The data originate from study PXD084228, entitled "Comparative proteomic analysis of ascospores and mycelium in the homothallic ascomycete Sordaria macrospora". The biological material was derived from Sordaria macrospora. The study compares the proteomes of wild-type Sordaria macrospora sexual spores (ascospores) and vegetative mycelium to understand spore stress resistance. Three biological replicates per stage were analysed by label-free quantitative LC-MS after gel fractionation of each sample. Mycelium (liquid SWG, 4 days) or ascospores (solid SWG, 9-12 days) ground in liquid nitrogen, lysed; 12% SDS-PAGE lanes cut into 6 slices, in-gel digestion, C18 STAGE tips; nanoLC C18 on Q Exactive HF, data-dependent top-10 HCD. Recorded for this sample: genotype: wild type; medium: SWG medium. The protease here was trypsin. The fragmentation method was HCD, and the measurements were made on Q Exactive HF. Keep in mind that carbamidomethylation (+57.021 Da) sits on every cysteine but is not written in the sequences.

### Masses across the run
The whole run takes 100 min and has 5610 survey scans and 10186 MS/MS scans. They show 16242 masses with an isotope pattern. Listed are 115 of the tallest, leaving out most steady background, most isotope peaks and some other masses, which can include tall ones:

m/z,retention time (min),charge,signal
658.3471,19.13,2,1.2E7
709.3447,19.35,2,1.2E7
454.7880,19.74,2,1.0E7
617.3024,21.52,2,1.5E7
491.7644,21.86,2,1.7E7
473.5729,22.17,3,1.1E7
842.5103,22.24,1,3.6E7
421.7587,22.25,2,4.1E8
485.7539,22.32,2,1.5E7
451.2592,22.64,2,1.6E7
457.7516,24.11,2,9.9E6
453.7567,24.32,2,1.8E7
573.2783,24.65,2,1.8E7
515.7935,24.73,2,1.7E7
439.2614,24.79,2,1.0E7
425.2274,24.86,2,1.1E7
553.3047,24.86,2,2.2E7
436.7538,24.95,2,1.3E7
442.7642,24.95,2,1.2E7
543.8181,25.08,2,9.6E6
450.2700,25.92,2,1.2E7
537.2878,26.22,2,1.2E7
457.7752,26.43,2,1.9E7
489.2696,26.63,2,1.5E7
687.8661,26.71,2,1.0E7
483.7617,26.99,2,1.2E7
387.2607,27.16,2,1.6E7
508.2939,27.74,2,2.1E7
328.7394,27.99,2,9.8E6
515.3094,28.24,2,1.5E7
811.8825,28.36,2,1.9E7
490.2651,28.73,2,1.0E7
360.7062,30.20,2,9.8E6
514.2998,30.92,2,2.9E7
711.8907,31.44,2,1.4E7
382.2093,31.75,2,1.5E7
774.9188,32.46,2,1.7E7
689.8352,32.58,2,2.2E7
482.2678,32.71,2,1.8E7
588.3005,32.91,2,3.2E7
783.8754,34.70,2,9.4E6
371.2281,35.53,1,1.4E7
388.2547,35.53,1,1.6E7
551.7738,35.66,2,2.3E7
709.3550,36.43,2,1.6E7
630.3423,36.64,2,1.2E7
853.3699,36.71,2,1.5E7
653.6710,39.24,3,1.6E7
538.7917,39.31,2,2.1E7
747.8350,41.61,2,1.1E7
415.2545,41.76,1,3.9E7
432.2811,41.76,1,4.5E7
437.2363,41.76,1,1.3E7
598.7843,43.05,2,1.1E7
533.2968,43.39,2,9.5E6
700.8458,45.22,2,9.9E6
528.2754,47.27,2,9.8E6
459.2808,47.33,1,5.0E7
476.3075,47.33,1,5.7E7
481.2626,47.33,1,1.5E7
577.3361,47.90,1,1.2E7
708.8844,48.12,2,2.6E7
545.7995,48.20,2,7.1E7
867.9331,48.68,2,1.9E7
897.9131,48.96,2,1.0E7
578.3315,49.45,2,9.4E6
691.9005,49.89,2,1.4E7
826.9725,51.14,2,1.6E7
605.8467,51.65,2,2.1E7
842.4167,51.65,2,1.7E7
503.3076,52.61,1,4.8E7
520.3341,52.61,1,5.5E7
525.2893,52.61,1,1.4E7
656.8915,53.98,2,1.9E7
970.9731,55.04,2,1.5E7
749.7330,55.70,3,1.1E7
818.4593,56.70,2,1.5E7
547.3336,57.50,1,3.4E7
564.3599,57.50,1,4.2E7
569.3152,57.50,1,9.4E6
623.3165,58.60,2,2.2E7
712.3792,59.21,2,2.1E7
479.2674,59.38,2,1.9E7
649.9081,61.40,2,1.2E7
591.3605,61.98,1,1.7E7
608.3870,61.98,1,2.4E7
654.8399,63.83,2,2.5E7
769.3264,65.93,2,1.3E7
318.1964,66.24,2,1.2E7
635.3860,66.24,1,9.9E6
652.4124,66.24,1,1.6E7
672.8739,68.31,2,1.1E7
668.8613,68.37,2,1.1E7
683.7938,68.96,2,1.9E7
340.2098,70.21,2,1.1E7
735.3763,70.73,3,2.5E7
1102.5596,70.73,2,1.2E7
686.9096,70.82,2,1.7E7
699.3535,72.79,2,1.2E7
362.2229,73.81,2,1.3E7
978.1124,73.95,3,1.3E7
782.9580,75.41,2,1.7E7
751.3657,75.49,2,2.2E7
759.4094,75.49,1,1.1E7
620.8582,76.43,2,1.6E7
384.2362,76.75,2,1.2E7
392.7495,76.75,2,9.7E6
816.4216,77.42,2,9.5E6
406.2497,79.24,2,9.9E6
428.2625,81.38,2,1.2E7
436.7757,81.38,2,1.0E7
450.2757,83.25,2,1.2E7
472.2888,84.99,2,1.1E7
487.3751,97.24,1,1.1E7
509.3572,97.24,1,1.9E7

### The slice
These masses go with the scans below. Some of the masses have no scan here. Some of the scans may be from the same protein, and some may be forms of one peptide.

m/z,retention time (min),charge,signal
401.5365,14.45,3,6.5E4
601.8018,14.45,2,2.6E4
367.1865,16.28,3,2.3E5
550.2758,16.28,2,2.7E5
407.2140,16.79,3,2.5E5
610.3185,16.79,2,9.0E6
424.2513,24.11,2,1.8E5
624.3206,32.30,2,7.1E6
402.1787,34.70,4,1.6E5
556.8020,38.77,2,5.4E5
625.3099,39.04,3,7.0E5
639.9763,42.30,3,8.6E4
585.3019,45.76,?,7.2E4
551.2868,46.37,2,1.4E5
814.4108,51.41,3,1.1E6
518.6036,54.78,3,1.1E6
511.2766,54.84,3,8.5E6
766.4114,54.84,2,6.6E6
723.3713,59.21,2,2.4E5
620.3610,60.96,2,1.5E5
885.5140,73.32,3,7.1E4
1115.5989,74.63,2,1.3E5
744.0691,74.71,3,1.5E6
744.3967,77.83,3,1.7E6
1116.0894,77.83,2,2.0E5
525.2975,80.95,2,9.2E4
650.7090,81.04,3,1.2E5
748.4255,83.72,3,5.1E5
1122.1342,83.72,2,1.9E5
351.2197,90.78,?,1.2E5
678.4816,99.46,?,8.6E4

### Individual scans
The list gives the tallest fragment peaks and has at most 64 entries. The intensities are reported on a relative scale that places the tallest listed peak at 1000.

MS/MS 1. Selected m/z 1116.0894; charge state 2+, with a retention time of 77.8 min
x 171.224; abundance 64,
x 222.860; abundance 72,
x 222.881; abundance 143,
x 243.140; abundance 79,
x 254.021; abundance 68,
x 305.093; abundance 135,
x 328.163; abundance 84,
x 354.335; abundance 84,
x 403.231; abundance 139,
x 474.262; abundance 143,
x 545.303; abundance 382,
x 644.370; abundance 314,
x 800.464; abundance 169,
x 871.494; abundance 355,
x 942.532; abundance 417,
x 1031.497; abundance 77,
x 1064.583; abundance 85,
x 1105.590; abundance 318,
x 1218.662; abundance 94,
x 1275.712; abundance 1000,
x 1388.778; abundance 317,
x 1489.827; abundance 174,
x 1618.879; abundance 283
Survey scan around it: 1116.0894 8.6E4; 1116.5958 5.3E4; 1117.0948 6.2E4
Putative peptide: AAANN[Deamidated]GLETIGLYAAGVVAANAAK
Certainty: very likely
Protein: Uncharacterized protein (SMACR_01891, A0A8S8ZX38)
Annotation: {"y4": 403.231, "y5": 474.262, "y6": 545.303, "y7": 644.370, "y9": 800.464, "y10": 871.494, "y11": 942.532, "y12": 1105.590, "y13": 1218.662, "y14": 1275.712, "y15": 1388.778, "y16": 1489.827, "y17": 1618.879, "b4": 328.163}

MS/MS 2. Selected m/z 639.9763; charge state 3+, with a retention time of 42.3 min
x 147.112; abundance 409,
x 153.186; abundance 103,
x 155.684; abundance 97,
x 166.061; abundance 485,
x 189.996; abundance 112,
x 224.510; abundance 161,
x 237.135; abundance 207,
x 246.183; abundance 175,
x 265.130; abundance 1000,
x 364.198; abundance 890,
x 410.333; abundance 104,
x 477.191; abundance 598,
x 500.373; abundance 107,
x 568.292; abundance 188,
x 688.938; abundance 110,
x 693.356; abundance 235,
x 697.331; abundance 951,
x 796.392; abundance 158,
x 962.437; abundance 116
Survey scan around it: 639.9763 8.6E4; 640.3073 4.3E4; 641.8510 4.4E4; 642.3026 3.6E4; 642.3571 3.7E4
Putative peptide: [Formyl]-HVVFGEVADDQSM[Oxidation]NVVK
Certainty: very likely
Protein: Peptidyl-prolyl cis-trans isomerase (SMACR_01404, A0A8S8ZUD7)
Annotation: {"y1": 147.112, "y2": 246.183, "y6": 693.356, "b1": 166.061, "b2": 265.130, "b3": 364.198, "b5": 568.292, "b6": 697.331, "b7": 796.392, "a2": 237.135}

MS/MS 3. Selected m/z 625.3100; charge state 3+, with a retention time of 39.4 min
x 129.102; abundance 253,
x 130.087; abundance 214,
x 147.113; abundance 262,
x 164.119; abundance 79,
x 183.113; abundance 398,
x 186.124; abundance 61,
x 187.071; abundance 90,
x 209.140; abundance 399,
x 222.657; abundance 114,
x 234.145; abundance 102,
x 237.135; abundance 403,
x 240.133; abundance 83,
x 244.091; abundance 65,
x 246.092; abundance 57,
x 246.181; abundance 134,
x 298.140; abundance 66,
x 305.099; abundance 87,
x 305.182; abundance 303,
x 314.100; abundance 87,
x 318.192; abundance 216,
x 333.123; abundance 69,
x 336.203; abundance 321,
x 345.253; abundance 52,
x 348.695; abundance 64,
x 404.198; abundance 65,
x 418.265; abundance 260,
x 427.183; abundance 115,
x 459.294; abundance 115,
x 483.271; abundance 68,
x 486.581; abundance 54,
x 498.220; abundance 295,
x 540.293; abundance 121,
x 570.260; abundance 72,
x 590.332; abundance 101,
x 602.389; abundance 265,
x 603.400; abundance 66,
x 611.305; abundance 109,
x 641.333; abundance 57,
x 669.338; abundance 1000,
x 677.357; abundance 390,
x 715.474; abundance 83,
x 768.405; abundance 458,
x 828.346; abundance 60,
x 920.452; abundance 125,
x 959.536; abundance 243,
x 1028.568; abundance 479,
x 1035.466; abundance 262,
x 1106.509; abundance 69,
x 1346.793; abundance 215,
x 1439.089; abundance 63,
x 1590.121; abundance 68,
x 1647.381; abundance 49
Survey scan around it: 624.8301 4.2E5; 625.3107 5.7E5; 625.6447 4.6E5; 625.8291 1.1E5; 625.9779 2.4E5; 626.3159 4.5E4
Putative peptide: HVVFGEVADDQSMNVVK
Certainty: near certain
Protein: Peptidyl-prolyl cis-trans isomerase (SMACR_01404, A0A8S8ZUD7)
Annotation: {"y1": 147.113, "y2": 246.181, "y3": 345.253, "y4": 459.294, "y5": 590.332, "y6": 677.357, "y8": 920.452, "y9": 1035.466, "y10": 1106.509, "b2": 237.135, "b3": 336.203, "b4": 483.271, "b5": 540.293, "b6": 669.338, "b7": 768.405, "y1-H2O": 129.102, "y1-NH3": 130.087, "b3-H2O": 318.192, "a2": 209.140, "GE internal": 187.071, "DQ internal": 244.091, "MN internal": 246.092, "SMN internal": 333.123}

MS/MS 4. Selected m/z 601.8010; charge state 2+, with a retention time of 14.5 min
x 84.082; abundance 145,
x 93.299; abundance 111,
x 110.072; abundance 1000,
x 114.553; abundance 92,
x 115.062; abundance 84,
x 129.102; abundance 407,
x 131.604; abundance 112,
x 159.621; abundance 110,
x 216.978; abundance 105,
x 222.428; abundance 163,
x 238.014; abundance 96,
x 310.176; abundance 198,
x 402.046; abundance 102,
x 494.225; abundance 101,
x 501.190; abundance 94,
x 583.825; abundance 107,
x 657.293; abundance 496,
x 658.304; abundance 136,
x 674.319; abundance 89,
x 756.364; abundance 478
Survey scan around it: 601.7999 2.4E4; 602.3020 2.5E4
Putative peptide: RGDNVDVHYK
Certainty: very likely
Protein: peptidylprolyl isomerase (SMACR_04446, A0A8S8ZUN0)
Annotation: {"y2": 310.176, "b6": 657.293, "b7": 756.364, "y1-H2O": 129.102, "immonium K-NH3": 84.082, "immonium H": 110.072}

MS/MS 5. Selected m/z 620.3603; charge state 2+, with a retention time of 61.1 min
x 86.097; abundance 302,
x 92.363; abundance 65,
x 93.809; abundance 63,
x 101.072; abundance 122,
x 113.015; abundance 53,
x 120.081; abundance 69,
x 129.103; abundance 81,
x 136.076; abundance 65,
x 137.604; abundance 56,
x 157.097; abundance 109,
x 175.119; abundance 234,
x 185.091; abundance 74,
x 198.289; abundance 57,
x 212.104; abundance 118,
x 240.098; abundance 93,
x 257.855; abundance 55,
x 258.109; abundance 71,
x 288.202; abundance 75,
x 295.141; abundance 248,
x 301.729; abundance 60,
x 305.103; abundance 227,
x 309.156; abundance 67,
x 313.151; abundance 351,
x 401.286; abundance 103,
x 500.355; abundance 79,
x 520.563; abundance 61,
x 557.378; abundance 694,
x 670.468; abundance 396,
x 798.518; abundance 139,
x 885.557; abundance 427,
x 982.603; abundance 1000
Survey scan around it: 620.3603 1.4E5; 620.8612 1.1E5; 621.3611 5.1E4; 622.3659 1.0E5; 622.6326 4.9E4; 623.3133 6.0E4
Putative peptide: unknown

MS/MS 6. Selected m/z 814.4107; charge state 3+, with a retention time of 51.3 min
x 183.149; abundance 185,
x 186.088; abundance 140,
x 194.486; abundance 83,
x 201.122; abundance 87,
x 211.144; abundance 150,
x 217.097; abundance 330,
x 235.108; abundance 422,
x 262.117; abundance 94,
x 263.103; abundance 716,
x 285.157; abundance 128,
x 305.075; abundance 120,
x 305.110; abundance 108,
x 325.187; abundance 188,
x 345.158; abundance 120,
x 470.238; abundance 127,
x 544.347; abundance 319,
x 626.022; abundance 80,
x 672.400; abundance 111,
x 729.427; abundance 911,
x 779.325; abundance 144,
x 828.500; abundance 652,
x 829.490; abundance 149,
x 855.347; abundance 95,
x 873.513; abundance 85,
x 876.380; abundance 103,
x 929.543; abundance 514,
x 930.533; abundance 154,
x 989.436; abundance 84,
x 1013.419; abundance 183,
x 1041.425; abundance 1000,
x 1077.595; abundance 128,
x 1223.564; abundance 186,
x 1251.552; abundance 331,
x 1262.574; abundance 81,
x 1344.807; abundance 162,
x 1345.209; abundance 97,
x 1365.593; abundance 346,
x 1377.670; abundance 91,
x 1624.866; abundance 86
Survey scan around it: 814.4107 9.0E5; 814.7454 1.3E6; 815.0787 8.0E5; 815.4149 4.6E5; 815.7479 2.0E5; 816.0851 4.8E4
Putative peptide: FDASYDRGEPLNFTVGQGQVIK
Certainty: very likely
Protein: peptidylprolyl isomerase (SMACR_04446, A0A8S8ZUN0)
Annotation: {"y5": 544.347, "y6": 672.400, "y7": 729.427, "y8": 828.500, "y9": 929.543, "b2": 263.103, "b7": 855.347, "b9": 1041.425, "b11": 1251.552, "b12": 1365.593, "a2": 235.108, "a11": 1223.564, "PL-CO internal": 183.149, "GQ internal": 186.088, "TV internal": 201.122, "PL internal": 211.144, "NF internal": 262.117, "VGQ internal": 285.157, "PLN internal": 325.187}

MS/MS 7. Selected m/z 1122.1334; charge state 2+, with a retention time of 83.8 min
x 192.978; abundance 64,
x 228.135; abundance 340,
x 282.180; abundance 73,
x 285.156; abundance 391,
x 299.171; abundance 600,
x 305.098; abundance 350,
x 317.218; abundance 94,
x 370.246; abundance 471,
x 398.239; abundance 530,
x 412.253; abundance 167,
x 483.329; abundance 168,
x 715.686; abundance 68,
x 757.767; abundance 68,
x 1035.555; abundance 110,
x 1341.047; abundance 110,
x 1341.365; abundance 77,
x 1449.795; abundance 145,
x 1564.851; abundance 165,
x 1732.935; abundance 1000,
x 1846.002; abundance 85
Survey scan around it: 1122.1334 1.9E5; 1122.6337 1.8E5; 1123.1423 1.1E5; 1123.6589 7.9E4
Putative peptide: AVGGIIPAN[Deamidated]STLIFETELVGIK
Certainty: very likely
Protein: peptidylprolyl isomerase (SMACR_04446, A0A8S8ZUN0)
Annotation: {"y3": 317.218, "y9": 1035.555, "y13": 1449.795, "y14": 1564.851, "y16": 1732.935, "y17": 1846.002, "b3": 228.135, "b4": 285.156, "b5": 398.239, "a5": 370.246, "IPA internal": 282.180}

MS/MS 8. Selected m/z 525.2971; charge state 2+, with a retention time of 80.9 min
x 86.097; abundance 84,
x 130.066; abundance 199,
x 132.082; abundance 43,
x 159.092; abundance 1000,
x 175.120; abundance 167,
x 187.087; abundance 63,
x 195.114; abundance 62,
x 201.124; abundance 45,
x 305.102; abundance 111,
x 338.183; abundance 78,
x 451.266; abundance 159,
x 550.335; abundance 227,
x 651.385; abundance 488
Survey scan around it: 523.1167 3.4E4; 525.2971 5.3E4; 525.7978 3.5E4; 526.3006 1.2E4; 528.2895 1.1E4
Putative peptide: VGM[Oxidation]PVVLYR
Certainty: very likely
Protein: ATP-dependent DNA helicase (SMACR_08899, A0A8S9A0I7)
Annotation: {"y1": 175.120, "y2": 338.183, "y3": 451.266, "y4": 550.335, "immonium L/I": 86.097}

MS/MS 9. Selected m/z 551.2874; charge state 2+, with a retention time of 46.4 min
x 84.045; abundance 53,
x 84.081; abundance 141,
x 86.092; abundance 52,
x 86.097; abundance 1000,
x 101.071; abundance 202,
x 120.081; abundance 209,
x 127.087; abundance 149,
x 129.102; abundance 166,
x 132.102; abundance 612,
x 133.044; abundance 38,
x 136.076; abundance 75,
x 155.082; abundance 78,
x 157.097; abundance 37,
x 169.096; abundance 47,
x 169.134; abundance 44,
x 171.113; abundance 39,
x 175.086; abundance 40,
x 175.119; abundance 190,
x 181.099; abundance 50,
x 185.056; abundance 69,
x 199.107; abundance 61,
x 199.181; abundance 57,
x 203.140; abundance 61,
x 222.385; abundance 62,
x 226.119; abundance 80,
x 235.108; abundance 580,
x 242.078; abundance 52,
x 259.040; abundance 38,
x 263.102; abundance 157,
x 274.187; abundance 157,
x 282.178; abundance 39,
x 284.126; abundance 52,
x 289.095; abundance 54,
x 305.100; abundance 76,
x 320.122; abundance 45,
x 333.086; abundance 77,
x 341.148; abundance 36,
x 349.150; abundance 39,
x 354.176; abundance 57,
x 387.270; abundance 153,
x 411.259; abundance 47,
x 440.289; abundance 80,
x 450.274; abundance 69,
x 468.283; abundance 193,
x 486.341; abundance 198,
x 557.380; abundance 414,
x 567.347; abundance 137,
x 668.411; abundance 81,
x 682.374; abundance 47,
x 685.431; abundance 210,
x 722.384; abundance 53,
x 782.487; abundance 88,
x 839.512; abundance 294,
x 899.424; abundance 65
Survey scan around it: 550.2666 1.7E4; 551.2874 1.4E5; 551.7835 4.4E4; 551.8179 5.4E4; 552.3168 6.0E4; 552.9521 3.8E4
Putative peptide: [Formyl]-KPTIVDCGAL
Certainty: toss-up
Also possible: KPT[Formyl]IVDCGAL [long shot]
The peaks do not settle the modification site.
Protein: Peptidyl-prolyl cis-trans isomerase (SMACR_01404, A0A8S8ZUD7), if the peptide is right
Annotation (top candidate): {"y1": 132.102, "y2": 203.140, "b1": 157.097, "b4": 468.283, "b5": 567.347, "b6": 682.374, "b8": 899.424, "b4-H2O": 450.274, "a1": 129.102, "a4": 440.289, "CGA internal": 289.095, "DCG internal": 333.086, "PTIV internal": 411.259, "immonium K-NH3": 84.081, "immonium L/I": 86.097, "immonium C(cam)": 133.044}

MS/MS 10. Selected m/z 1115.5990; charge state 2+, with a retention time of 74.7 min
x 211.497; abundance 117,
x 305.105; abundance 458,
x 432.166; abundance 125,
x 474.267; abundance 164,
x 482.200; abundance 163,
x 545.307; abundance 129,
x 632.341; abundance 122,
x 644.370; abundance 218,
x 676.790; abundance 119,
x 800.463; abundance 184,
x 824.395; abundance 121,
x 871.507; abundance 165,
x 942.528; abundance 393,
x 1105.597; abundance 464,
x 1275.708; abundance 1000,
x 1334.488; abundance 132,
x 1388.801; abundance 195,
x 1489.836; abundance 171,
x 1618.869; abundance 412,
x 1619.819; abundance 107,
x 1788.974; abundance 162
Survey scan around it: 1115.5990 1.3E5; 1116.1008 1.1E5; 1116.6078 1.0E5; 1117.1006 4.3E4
Relative to scan 1, the neutral mass is about 0.98 Da lighter. The peaks in common include that scan's y9, y10, y11, y12, y14, y15, y16 and y17.
Putative peptide: AAANNGLETIGLYAAGVVAANAAK
Certainty: near certain
Protein: Uncharacterized protein (SMACR_01891, A0A8S8ZX38)
Annotation: {"y5": 474.267, "y6": 545.307, "y7": 644.370, "y9": 800.463, "y10": 871.507, "y11": 942.528, "y12": 1105.597, "y14": 1275.708, "y15": 1388.801, "y16": 1489.836, "y17": 1618.869, "y19": 1788.974, "b6-NH3": 482.200, "b9-H2O": 824.395}

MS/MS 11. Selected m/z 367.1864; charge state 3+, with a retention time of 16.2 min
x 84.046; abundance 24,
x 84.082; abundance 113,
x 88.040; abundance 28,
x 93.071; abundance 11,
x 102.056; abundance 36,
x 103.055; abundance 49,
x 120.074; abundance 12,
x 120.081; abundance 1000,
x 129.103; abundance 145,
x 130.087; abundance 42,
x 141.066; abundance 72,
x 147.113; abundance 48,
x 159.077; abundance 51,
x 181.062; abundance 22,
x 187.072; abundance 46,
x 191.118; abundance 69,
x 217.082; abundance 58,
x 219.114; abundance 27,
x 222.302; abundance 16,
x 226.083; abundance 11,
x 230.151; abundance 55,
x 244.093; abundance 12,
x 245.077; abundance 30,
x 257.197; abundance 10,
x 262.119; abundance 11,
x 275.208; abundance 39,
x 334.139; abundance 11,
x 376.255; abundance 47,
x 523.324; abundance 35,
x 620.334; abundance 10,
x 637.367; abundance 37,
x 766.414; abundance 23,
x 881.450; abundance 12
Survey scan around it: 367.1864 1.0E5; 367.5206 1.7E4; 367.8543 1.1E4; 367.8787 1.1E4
Putative peptide: FADENFTKK
Certainty: near certain
Protein: Peptidyl-prolyl cis-trans isomerase (SMACR_01404, A0A8S8ZUD7)
Annotation: {"y1": 147.113, "y2": 275.208, "y3": 376.255, "y4": 523.324, "y5": 637.367, "y6": 766.414, "y7": 881.450, "b2": 219.114, "b3": 334.139, "y1-H2O": 129.103, "y1-NH3": 130.087, "y2-H2O": 257.197, "y5-NH3": 620.334, "a2": 191.118, "AD-CO internal": 159.077, "AD internal": 187.072, "DE-CO internal": 217.082, "EN-H2O internal": 226.083, "TK internal": 230.151, "EN internal": 244.093, "DE internal": 245.077, "NF internal": 262.119, "immonium E-H2O": 84.046, "immonium K-NH3": 84.082, "immonium D": 88.040, "immonium E": 102.056, "immonium F": 120.081}

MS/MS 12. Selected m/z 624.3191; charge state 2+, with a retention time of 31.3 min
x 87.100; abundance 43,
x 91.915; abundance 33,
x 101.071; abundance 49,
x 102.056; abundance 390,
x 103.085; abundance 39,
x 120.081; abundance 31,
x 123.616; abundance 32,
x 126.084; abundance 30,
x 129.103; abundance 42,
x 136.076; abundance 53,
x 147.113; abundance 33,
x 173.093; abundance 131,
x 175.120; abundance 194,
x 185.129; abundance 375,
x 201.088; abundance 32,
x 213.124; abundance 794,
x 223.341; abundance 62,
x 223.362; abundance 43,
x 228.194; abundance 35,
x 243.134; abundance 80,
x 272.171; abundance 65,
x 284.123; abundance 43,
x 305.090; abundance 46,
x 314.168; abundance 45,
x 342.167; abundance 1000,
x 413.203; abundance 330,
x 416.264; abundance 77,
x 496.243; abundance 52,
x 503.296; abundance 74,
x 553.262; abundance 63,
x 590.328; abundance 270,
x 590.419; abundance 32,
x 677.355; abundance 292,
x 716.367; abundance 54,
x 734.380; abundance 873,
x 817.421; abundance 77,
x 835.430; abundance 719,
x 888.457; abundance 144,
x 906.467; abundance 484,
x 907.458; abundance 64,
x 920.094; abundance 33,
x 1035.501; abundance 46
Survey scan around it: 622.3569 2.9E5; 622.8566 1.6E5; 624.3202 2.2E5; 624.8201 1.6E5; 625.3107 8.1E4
Putative peptide: [Formyl]-ALEATGSSSGAIR
Certainty: very likely
Protein: Peptidyl-prolyl cis-trans isomerase (SMACR_01404, A0A8S8ZUD7)
Annotation: {"y1": 175.120, "y4": 416.264, "y5": 503.296, "y6": 590.328, "y7": 677.355, "y8": 734.380, "y9": 835.430, "y10": 906.467, "y11": 1035.501, "b2": 213.124, "b3": 342.167, "b4": 413.203, "y8-H2O": 716.367, "y9-H2O": 817.421, "y10-H2O": 888.457, "b5-H2O": 496.243, "b6-H2O": 553.262, "a2": 185.129, "a3": 314.168, "AT internal": 173.093, "EA internal": 201.088, "LE internal": 243.134, "immonium E": 102.056}

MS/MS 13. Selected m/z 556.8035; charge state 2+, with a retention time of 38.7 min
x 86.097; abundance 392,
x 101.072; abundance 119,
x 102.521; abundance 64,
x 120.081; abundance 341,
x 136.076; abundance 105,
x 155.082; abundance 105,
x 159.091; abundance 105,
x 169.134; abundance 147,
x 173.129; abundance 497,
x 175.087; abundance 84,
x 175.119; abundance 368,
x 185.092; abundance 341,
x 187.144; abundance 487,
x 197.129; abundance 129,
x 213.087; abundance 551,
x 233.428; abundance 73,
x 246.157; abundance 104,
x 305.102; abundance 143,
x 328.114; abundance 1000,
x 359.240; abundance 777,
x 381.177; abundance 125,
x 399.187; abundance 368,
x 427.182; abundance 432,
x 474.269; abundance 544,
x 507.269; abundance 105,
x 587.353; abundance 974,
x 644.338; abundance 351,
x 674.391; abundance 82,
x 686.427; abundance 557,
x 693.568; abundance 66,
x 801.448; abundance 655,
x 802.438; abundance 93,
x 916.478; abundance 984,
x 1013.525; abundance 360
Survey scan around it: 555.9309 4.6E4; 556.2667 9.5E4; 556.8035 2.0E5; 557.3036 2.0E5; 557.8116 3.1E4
Putative peptide: VPDDVIDIAR
Certainty: near certain
Protein: LSM complex subunit LSM4 (LSM4, A0A8S9A476)
Annotation: {"y1": 175.119, "y2": 246.157, "y3": 359.240, "y4": 474.269, "y5": 587.353, "y6": 686.427, "y7": 801.448, "y8": 916.478, "y9": 1013.525, "y9++": 507.269, "b2": 197.129, "b4": 427.182, "a2": 169.134, "a4": 399.187, "PD-CO internal": 185.092, "PD internal": 213.087, "PDD internal": 328.114, "immonium L/I": 86.097}

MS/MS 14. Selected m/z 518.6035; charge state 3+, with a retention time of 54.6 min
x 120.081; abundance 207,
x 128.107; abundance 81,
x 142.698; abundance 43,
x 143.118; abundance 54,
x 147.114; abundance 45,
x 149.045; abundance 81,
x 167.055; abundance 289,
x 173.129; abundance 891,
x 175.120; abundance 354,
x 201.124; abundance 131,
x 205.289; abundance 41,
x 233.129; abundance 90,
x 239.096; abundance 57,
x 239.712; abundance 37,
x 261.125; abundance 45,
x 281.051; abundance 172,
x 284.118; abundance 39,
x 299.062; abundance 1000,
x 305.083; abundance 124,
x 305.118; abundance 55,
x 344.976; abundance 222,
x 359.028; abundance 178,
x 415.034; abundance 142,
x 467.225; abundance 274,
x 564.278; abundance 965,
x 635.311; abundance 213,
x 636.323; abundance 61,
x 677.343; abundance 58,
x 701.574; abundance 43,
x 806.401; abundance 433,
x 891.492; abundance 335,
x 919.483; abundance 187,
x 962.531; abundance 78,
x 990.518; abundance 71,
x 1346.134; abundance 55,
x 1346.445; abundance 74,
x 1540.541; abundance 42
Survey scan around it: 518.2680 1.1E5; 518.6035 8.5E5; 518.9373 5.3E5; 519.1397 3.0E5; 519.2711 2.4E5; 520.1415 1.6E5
Putative peptide: SIVQEVAGLAPYER + a sodium ion in place of a proton (+21.982 Da) (site open)
Certainty: toss-up
Protein: 60S ribosomal protein L36 (SMACR_04580, A0A8S9A4U4), if the peptide is right
Annotation: {"y1": 175.120, "y3": 467.225, "y4": 564.278, "y5": 635.311, "y12++": 677.343, "b2": 201.124, "b8": 806.401, "b9": 919.483, "b10": 990.518, "a2": 173.129, "a9": 891.492, "a10": 962.531, "PY-CO internal": 233.129, "PY internal": 261.125}

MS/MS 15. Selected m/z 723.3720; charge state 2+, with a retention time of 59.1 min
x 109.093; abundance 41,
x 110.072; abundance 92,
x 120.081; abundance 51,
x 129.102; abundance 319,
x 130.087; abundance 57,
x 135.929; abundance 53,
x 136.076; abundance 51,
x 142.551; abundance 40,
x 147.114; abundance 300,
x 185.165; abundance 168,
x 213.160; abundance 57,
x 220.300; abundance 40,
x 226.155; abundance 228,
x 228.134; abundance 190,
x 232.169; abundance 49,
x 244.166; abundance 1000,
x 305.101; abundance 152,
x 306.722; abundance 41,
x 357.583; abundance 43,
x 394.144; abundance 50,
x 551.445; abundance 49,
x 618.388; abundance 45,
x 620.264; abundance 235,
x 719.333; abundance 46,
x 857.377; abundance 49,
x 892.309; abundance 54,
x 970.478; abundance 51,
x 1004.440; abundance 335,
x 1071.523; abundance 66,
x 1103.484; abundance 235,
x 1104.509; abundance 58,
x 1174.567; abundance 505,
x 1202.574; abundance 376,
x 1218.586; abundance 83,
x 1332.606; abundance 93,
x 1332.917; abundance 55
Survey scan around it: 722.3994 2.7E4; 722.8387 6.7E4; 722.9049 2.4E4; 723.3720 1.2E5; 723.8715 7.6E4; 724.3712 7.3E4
Putative peptide: INFTLYDDVVPK with a sodium ion in place of a proton (+21.982 Da); the site is not settled
Certainty: very likely
Protein: Peptidyl-prolyl cis-trans isomerase (SMACR_01404, A0A8S8ZUD7)
Annotation: {"y1": 147.114, "y2": 244.166, "y8": 970.478, "y9": 1071.523, "y10": 1218.586, "b2": 228.134, "b8": 1004.440, "b9": 1103.484, "b10": 1202.574, "y1-H2O": 129.102, "y1-NH3": 130.087, "y2-H2O": 226.155, "immonium F": 120.081, "immonium Y": 136.076}

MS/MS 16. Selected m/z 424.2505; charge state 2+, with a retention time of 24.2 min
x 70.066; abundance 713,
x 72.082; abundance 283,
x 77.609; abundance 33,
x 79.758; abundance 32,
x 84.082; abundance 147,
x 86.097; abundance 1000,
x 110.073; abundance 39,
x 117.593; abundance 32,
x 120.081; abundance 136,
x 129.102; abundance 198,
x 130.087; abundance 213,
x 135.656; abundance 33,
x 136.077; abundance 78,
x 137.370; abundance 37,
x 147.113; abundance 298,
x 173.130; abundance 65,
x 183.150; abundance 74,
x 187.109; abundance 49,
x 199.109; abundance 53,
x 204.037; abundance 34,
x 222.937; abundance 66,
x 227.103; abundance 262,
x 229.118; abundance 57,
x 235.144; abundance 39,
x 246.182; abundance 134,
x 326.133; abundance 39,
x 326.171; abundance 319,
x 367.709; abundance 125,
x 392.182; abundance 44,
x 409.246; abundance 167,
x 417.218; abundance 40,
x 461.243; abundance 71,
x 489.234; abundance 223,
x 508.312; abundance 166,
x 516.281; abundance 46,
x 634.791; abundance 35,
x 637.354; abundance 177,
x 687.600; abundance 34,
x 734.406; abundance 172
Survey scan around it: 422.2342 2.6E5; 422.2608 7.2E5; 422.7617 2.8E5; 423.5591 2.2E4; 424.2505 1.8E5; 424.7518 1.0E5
Putative peptide: LPEVYVK
Certainty: near certain
Protein: LSM complex subunit LSM4 (LSM4, A0A8S9A476)
Annotation: {"y1": 147.113, "y2": 246.182, "y3": 409.246, "y4": 508.312, "y5": 637.354, "y6": 734.406, "y6++": 367.709, "y1-H2O": 129.102, "y1-NH3": 130.087, "a2": 183.150, "PE-CO internal": 199.109, "PE internal": 227.103, "EV internal": 229.118, "PEV internal": 326.171, "EVY internal": 392.182, "PEVY internal": 489.234, "immonium P": 70.066, "immonium V": 72.082, "immonium K-NH3": 84.082, "immonium L/I": 86.097, "immonium Y": 136.077}

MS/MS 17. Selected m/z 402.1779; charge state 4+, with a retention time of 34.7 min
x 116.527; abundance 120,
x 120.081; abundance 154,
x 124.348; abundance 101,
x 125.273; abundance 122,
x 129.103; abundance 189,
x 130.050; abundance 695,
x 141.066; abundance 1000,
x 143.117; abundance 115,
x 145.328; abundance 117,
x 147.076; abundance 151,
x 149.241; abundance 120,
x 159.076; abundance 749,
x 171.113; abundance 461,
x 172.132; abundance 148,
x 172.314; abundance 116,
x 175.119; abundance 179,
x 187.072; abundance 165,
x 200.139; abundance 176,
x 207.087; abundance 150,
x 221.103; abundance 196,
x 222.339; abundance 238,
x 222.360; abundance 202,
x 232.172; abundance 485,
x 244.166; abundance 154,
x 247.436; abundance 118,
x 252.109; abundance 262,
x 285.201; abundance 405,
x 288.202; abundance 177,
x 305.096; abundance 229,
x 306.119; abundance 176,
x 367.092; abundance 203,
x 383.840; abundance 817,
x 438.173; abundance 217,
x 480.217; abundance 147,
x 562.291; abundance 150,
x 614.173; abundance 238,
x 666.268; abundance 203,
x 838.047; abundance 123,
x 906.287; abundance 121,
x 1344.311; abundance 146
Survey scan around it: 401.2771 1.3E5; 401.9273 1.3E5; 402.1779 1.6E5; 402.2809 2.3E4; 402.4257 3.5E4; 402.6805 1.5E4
Putative peptide: unknown

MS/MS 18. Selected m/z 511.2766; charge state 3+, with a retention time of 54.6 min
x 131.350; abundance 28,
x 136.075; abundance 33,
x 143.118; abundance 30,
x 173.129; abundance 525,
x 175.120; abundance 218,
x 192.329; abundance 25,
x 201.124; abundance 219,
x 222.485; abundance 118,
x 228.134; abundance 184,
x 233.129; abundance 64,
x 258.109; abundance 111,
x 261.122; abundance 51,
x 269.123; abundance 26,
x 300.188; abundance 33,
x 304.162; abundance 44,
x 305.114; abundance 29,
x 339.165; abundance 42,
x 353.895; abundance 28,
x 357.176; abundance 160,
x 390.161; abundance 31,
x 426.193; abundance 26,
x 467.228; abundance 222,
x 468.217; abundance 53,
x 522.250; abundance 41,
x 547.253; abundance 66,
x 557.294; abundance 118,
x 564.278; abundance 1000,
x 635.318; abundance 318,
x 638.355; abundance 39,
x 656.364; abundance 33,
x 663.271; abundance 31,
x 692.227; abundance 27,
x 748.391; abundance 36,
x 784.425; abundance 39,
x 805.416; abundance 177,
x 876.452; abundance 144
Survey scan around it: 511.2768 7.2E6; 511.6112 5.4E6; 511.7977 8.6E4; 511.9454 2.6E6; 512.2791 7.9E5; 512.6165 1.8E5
Putative peptide: SIVQEVAGLAPYER
Certainty: near certain
Protein: 60S ribosomal protein L36 (SMACR_04580, A0A8S9A4U4)
Annotation: {"y1": 175.120, "y2": 304.162, "y3": 467.228, "y4": 564.278, "y5": 635.318, "y6": 748.391, "y7": 805.416, "y8": 876.452, "b2": 201.124, "b3": 300.188, "b5": 557.294, "b6": 656.364, "b8": 784.425, "y4-NH3": 547.253, "b6-H2O": 638.355, "a2": 173.129, "VQ internal": 228.134, "PY-CO internal": 233.129, "QE internal": 258.109, "PY internal": 261.122, "VQE-H2O internal": 339.165, "VQE internal": 357.176, "immonium Y": 136.075}

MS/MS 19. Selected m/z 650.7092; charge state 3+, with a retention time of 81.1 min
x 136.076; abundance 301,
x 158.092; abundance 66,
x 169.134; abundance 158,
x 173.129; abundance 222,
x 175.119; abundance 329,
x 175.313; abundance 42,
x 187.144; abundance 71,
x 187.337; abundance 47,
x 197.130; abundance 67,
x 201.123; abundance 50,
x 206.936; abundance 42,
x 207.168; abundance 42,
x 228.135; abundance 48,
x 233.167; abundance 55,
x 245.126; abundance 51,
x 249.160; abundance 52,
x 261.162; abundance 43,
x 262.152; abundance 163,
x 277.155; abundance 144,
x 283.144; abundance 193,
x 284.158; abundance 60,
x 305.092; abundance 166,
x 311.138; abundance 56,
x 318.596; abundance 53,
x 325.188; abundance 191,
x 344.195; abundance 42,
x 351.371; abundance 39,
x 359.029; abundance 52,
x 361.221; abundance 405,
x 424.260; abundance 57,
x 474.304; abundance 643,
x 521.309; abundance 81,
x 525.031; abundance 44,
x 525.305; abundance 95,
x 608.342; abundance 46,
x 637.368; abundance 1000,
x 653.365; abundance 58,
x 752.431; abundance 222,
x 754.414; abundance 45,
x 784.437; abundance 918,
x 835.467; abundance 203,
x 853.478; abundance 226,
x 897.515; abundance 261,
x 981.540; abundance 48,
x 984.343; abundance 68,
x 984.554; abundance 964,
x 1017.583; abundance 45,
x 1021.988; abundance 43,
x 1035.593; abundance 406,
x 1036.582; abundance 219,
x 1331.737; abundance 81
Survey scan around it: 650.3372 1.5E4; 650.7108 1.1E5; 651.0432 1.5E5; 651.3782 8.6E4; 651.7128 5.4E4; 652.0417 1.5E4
Putative peptide: VPVQTLNTLSLFYLVSR
Certainty: near certain
Protein: Uncharacterized protein (SMACR_01891, A0A8S8ZX38)
Annotation: {"y1": 175.119, "y2": 262.152, "y3": 361.221, "y4": 474.304, "y5": 637.368, "y6": 784.437, "y7": 897.515, "y8": 984.554, "b2": 197.130, "b4": 424.260, "b5": 525.305, "b7": 752.431, "b8": 853.478, "y1-NH3": 158.092, "y2-NH3": 245.126, "y3-NH3": 344.195, "b8-H2O": 835.467, "b10-H2O": 1035.593, "a2": 169.134, "LS-CO internal": 173.129, "LS internal": 201.123, "VQ internal": 228.135, "LF-CO internal": 233.167, "YL-CO internal": 249.160, "LF internal": 261.162, "YL internal": 277.155, "FY-CO internal": 283.144, "FY internal": 311.138, "PVQ internal": 325.188, "PVQTLN internal": 653.365, "immonium Y": 136.076}

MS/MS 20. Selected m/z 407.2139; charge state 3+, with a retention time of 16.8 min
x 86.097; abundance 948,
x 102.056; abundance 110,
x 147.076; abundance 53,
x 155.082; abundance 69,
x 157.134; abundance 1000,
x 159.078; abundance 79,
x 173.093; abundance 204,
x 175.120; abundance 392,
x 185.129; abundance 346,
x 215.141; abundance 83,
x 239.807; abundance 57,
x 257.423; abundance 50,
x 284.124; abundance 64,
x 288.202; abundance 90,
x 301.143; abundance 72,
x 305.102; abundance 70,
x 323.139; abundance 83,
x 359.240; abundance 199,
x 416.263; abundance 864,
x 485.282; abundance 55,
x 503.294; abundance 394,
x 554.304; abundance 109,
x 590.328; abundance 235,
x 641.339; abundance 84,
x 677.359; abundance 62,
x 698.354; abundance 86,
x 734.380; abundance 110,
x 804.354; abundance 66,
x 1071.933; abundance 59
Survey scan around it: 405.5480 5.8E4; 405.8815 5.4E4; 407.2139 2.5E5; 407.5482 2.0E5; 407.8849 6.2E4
Relative to scan 12, the neutral mass is about 28.00 Da lighter. The peaks in common include that scan's y1, y4, y5, y6, y7 and y8.
Putative peptide: ALEATGSSSGAIR
Certainty: near certain
Protein: Peptidyl-prolyl cis-trans isomerase (SMACR_01404, A0A8S8ZUD7)
Annotation: {"y1": 175.120, "y2": 288.202, "y3": 359.240, "y4": 416.263, "y5": 503.294, "y6": 590.328, "y7": 677.359, "y8": 734.380, "b2": 185.129, "y5-H2O": 485.282, "a2": 157.134, "AT-H2O internal": 155.082, "TG internal": 159.078, "AT internal": 173.093, "immonium L/I": 86.097, "immonium E": 102.056}

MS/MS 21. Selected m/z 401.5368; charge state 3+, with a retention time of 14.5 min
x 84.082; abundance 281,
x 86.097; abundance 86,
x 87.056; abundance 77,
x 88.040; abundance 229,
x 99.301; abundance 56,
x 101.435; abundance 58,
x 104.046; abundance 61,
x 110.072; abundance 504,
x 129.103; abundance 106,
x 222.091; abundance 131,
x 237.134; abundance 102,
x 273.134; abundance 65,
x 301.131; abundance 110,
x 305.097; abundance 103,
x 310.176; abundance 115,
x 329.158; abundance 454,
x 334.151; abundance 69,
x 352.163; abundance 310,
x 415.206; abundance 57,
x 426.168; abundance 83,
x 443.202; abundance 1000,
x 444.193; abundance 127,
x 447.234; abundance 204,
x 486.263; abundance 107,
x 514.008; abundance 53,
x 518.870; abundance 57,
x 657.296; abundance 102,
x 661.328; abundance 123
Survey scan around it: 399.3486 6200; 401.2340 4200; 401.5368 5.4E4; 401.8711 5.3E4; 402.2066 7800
Putative peptide: RGDNVDVHYK
Certainty: near certain
Protein: peptidylprolyl isomerase (SMACR_04446, A0A8S8ZUN0)
Annotation: {"y2": 310.176, "y3": 447.234, "y5": 661.328, "b3": 329.158, "b4": 443.202, "b6": 657.296, "y1-H2O": 129.103, "b4-NH3": 426.168, "a4": 415.206, "VH internal": 237.134, "HY-CO internal": 273.134, "HY internal": 301.131, "DVH internal": 352.163, "immonium K-NH3": 84.082, "immonium N": 87.056, "immonium D": 88.040, "immonium H": 110.072}

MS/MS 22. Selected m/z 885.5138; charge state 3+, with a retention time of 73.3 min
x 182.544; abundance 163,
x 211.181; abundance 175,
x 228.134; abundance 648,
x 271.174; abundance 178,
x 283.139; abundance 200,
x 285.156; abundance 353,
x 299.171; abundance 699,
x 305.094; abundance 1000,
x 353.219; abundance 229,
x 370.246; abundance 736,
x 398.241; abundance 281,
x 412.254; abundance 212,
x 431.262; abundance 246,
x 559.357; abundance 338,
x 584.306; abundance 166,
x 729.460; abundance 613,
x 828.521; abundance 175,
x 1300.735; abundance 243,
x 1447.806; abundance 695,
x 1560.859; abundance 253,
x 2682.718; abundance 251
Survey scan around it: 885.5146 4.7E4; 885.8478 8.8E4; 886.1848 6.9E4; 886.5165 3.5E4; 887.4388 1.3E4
Compared with scan 7, the neutral mass is about 411.27 Da heavier. Shared peaks include that scan's b3, b4 and b5.
Putative peptide: AVGGIIPANSTLIFETELVGIKGVQK
Certainty: very likely
Protein: peptidylprolyl isomerase (SMACR_04446, A0A8S8ZUN0)
Annotation: {"y4": 431.262, "y5": 559.357, "y7": 729.460, "y8": 828.521, "y12": 1300.735, "y13": 1447.806, "b3": 228.134, "b4": 285.156, "b5": 398.241, "a5": 370.246, "PAN internal": 283.139, "PANSTL internal": 584.306}

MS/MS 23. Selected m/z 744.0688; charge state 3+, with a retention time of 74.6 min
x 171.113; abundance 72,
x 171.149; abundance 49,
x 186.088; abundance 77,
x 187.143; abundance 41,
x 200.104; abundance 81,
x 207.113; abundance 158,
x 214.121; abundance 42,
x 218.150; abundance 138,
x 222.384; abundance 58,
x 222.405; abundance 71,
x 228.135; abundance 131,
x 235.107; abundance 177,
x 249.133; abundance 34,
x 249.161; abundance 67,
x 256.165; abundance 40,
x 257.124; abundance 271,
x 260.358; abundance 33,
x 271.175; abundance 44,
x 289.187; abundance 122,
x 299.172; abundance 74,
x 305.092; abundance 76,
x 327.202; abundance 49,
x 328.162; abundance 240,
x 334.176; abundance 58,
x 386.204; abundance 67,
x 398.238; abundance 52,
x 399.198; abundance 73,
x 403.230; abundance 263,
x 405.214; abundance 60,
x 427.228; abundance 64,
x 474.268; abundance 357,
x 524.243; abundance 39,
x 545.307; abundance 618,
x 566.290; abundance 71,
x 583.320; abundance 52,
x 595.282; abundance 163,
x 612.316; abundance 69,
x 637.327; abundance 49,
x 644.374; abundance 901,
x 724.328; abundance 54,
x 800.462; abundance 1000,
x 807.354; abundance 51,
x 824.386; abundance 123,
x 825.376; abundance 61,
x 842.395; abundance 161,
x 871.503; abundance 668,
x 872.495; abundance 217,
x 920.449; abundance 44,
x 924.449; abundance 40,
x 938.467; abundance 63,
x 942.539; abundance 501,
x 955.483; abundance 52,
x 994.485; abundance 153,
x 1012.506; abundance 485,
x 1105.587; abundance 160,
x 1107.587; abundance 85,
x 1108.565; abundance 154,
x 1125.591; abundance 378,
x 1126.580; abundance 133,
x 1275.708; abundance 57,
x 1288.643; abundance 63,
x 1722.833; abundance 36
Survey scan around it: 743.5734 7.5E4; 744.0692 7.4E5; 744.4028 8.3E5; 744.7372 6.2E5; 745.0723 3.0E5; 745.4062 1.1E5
Same neutral mass as scan 10, in a different charge state and at about the same time. Recurring here: scan 10's y5, y6, y7, y9, y10, y11 and y14.
Putative peptide: AAANNGLETIGLYAAGVVAANAAK
Certainty: near certain
Protein: Uncharacterized protein (SMACR_01891, A0A8S8ZX38)
Annotation: {"y2": 218.150, "y3": 289.187, "y4": 403.230, "y5": 474.268, "y6": 545.307, "y7": 644.374, "y9": 800.462, "y10": 871.503, "y11": 942.539, "y14": 1275.708, "b3": 214.121, "b4": 328.162, "b7": 612.316, "b9": 842.395, "b10": 955.483, "b11": 1012.506, "b12": 1125.591, "b13": 1288.643, "y3-H2O": 271.175, "y4-NH3": 386.204, "b7-NH3": 595.282, "b8-NH3": 724.328, "b9-H2O": 824.386, "b9-NH3": 825.376, "b10-NH3": 938.467, "b11-H2O": 994.485, "b12-H2O": 1107.587, "b12-NH3": 1108.565, "GL internal": 171.113, "AN internal": 186.088, "AAG internal": 200.104, "YA-CO internal": 207.113, "AGV internal": 228.135, "YA internal": 235.107, "GVV internal": 256.165, "AAN internal": 257.124, "AAGV internal": 299.172, "AGVV internal": 327.202, "GLY internal": 334.176, "NNGL internal": 399.198, "GLYA internal": 405.214}

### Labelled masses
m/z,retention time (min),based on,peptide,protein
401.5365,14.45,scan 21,RGDNVDVHYK,peptidylprolyl isomerase (A0A8S8ZUN0)
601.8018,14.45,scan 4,RGDNVDVHYK,peptidylprolyl isomerase (A0A8S8ZUN0)
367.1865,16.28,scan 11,FADENFTKK,Peptidyl-prolyl cis-trans isomerase (A0A8S8ZUD7)
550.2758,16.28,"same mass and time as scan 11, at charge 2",FADENFTKK,Peptidyl-prolyl cis-trans isomerase (A0A8S8ZUD7)
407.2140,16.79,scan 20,ALEATGSSSGAIR,Peptidyl-prolyl cis-trans isomerase (A0A8S8ZUD7)
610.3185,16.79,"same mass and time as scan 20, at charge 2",ALEATGSSSGAIR,Peptidyl-prolyl cis-trans isomerase (A0A8S8ZUD7)
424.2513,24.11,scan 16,LPEVYVK,LSM4
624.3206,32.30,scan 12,[Formyl]-ALEATGSSSGAIR,Peptidyl-prolyl cis-trans isomerase (A0A8S8ZUD7)
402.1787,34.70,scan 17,not assigned,-
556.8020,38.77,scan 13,VPDDVIDIAR,LSM4
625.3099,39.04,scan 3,HVVFGEVADDQSMNVVK,Peptidyl-prolyl cis-trans isomerase (A0A8S8ZUD7)
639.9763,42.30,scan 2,[Formyl]-HVVFGEVADDQSM[Oxidation]NVVK,Peptidyl-prolyl cis-trans isomerase (A0A8S8ZUD7)
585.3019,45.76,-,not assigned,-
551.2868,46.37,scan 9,[Formyl]-KPTIVDCGAL (only a guess),"Peptidyl-prolyl cis-trans isomerase (A0A8S8ZUD7), if the peptide is right"
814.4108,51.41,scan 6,FDASYDRGEPLNFTVGQGQVIK,peptidylprolyl isomerase (A0A8S8ZUN0)
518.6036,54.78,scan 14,"SIVQEVAGLAPYER plus a sodium ion in place of a proton (+21.982 Da), site not determined (only a guess)","60S ribosomal protein L36 (A0A8S9A4U4), if the peptide is right"
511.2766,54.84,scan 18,SIVQEVAGLAPYER,60S ribosomal protein L36 (A0A8S9A4U4)
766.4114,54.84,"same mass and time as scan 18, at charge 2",SIVQEVAGLAPYER,60S ribosomal protein L36 (A0A8S9A4U4)
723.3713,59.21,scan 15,INFTLYDDVVPK with a sodium ion in place of a proton (+21.982 Da) (unlocalised),Peptidyl-prolyl cis-trans isomerase (A0A8S8ZUD7)
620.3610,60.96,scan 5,not assigned,-
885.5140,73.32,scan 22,AVGGIIPANSTLIFETELVGIKGVQK,peptidylprolyl isomerase (A0A8S8ZUN0)
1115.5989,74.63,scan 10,AAANNGLETIGLYAAGVVAANAAK,Uncharacterized protein (A0A8S8ZX38)
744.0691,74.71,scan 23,AAANNGLETIGLYAAGVVAANAAK,Uncharacterized protein (A0A8S8ZX38)
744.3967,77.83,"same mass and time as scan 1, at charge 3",AAANN[Deamidated]GLETIGLYAAGVVAANAAK,Uncharacterized protein (A0A8S8ZX38)
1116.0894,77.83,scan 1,AAANN[Deamidated]GLETIGLYAAGVVAANAAK,Uncharacterized protein (A0A8S8ZX38)
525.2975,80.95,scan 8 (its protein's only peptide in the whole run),VGM[Oxidation]PVVLYR,ATP-dependent DNA helicase (A0A8S9A0I7) (rests on one peptide)
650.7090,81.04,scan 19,VPVQTLNTLSLFYLVSR,Uncharacterized protein (A0A8S8ZX38)
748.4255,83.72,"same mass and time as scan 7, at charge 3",AVGGIIPAN[Deamidated]STLIFETELVGIK,peptidylprolyl isomerase (A0A8S8ZUN0)
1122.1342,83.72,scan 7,AVGGIIPAN[Deamidated]STLIFETELVGIK,peptidylprolyl isomerase (A0A8S8ZUN0)
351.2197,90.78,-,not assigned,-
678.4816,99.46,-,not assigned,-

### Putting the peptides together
- Scans 1, 10, 19 and 23: 2 peptides of Uncharacterized protein (SMACR_01891, A0A8S8ZX38). These scans cover residues 69-109 of its 152 residues.
- Scans 2, 3, 11, 12, 15 and 20: 4 peptides of Peptidyl-prolyl cis-trans isomerase (SMACR_01404, A0A8S8ZUD7). These scans cover residues 75-86, 138-146 and 181-210 of its 223 residues. Scan 9 may belong here too.
- Scans 4, 6, 7, 21 and 22: 4 peptides of peptidylprolyl isomerase (SMACR_04446, A0A8S8ZUN0). These scans cover residues 81-90, 99-120 and 149-174 of its 176 residues.
- Scans 13 and 16: 2 peptides of LSM complex subunit LSM4 (LSM4, A0A8S9A476). These scans cover residues 56-62 and 71-80 of its 130 residues.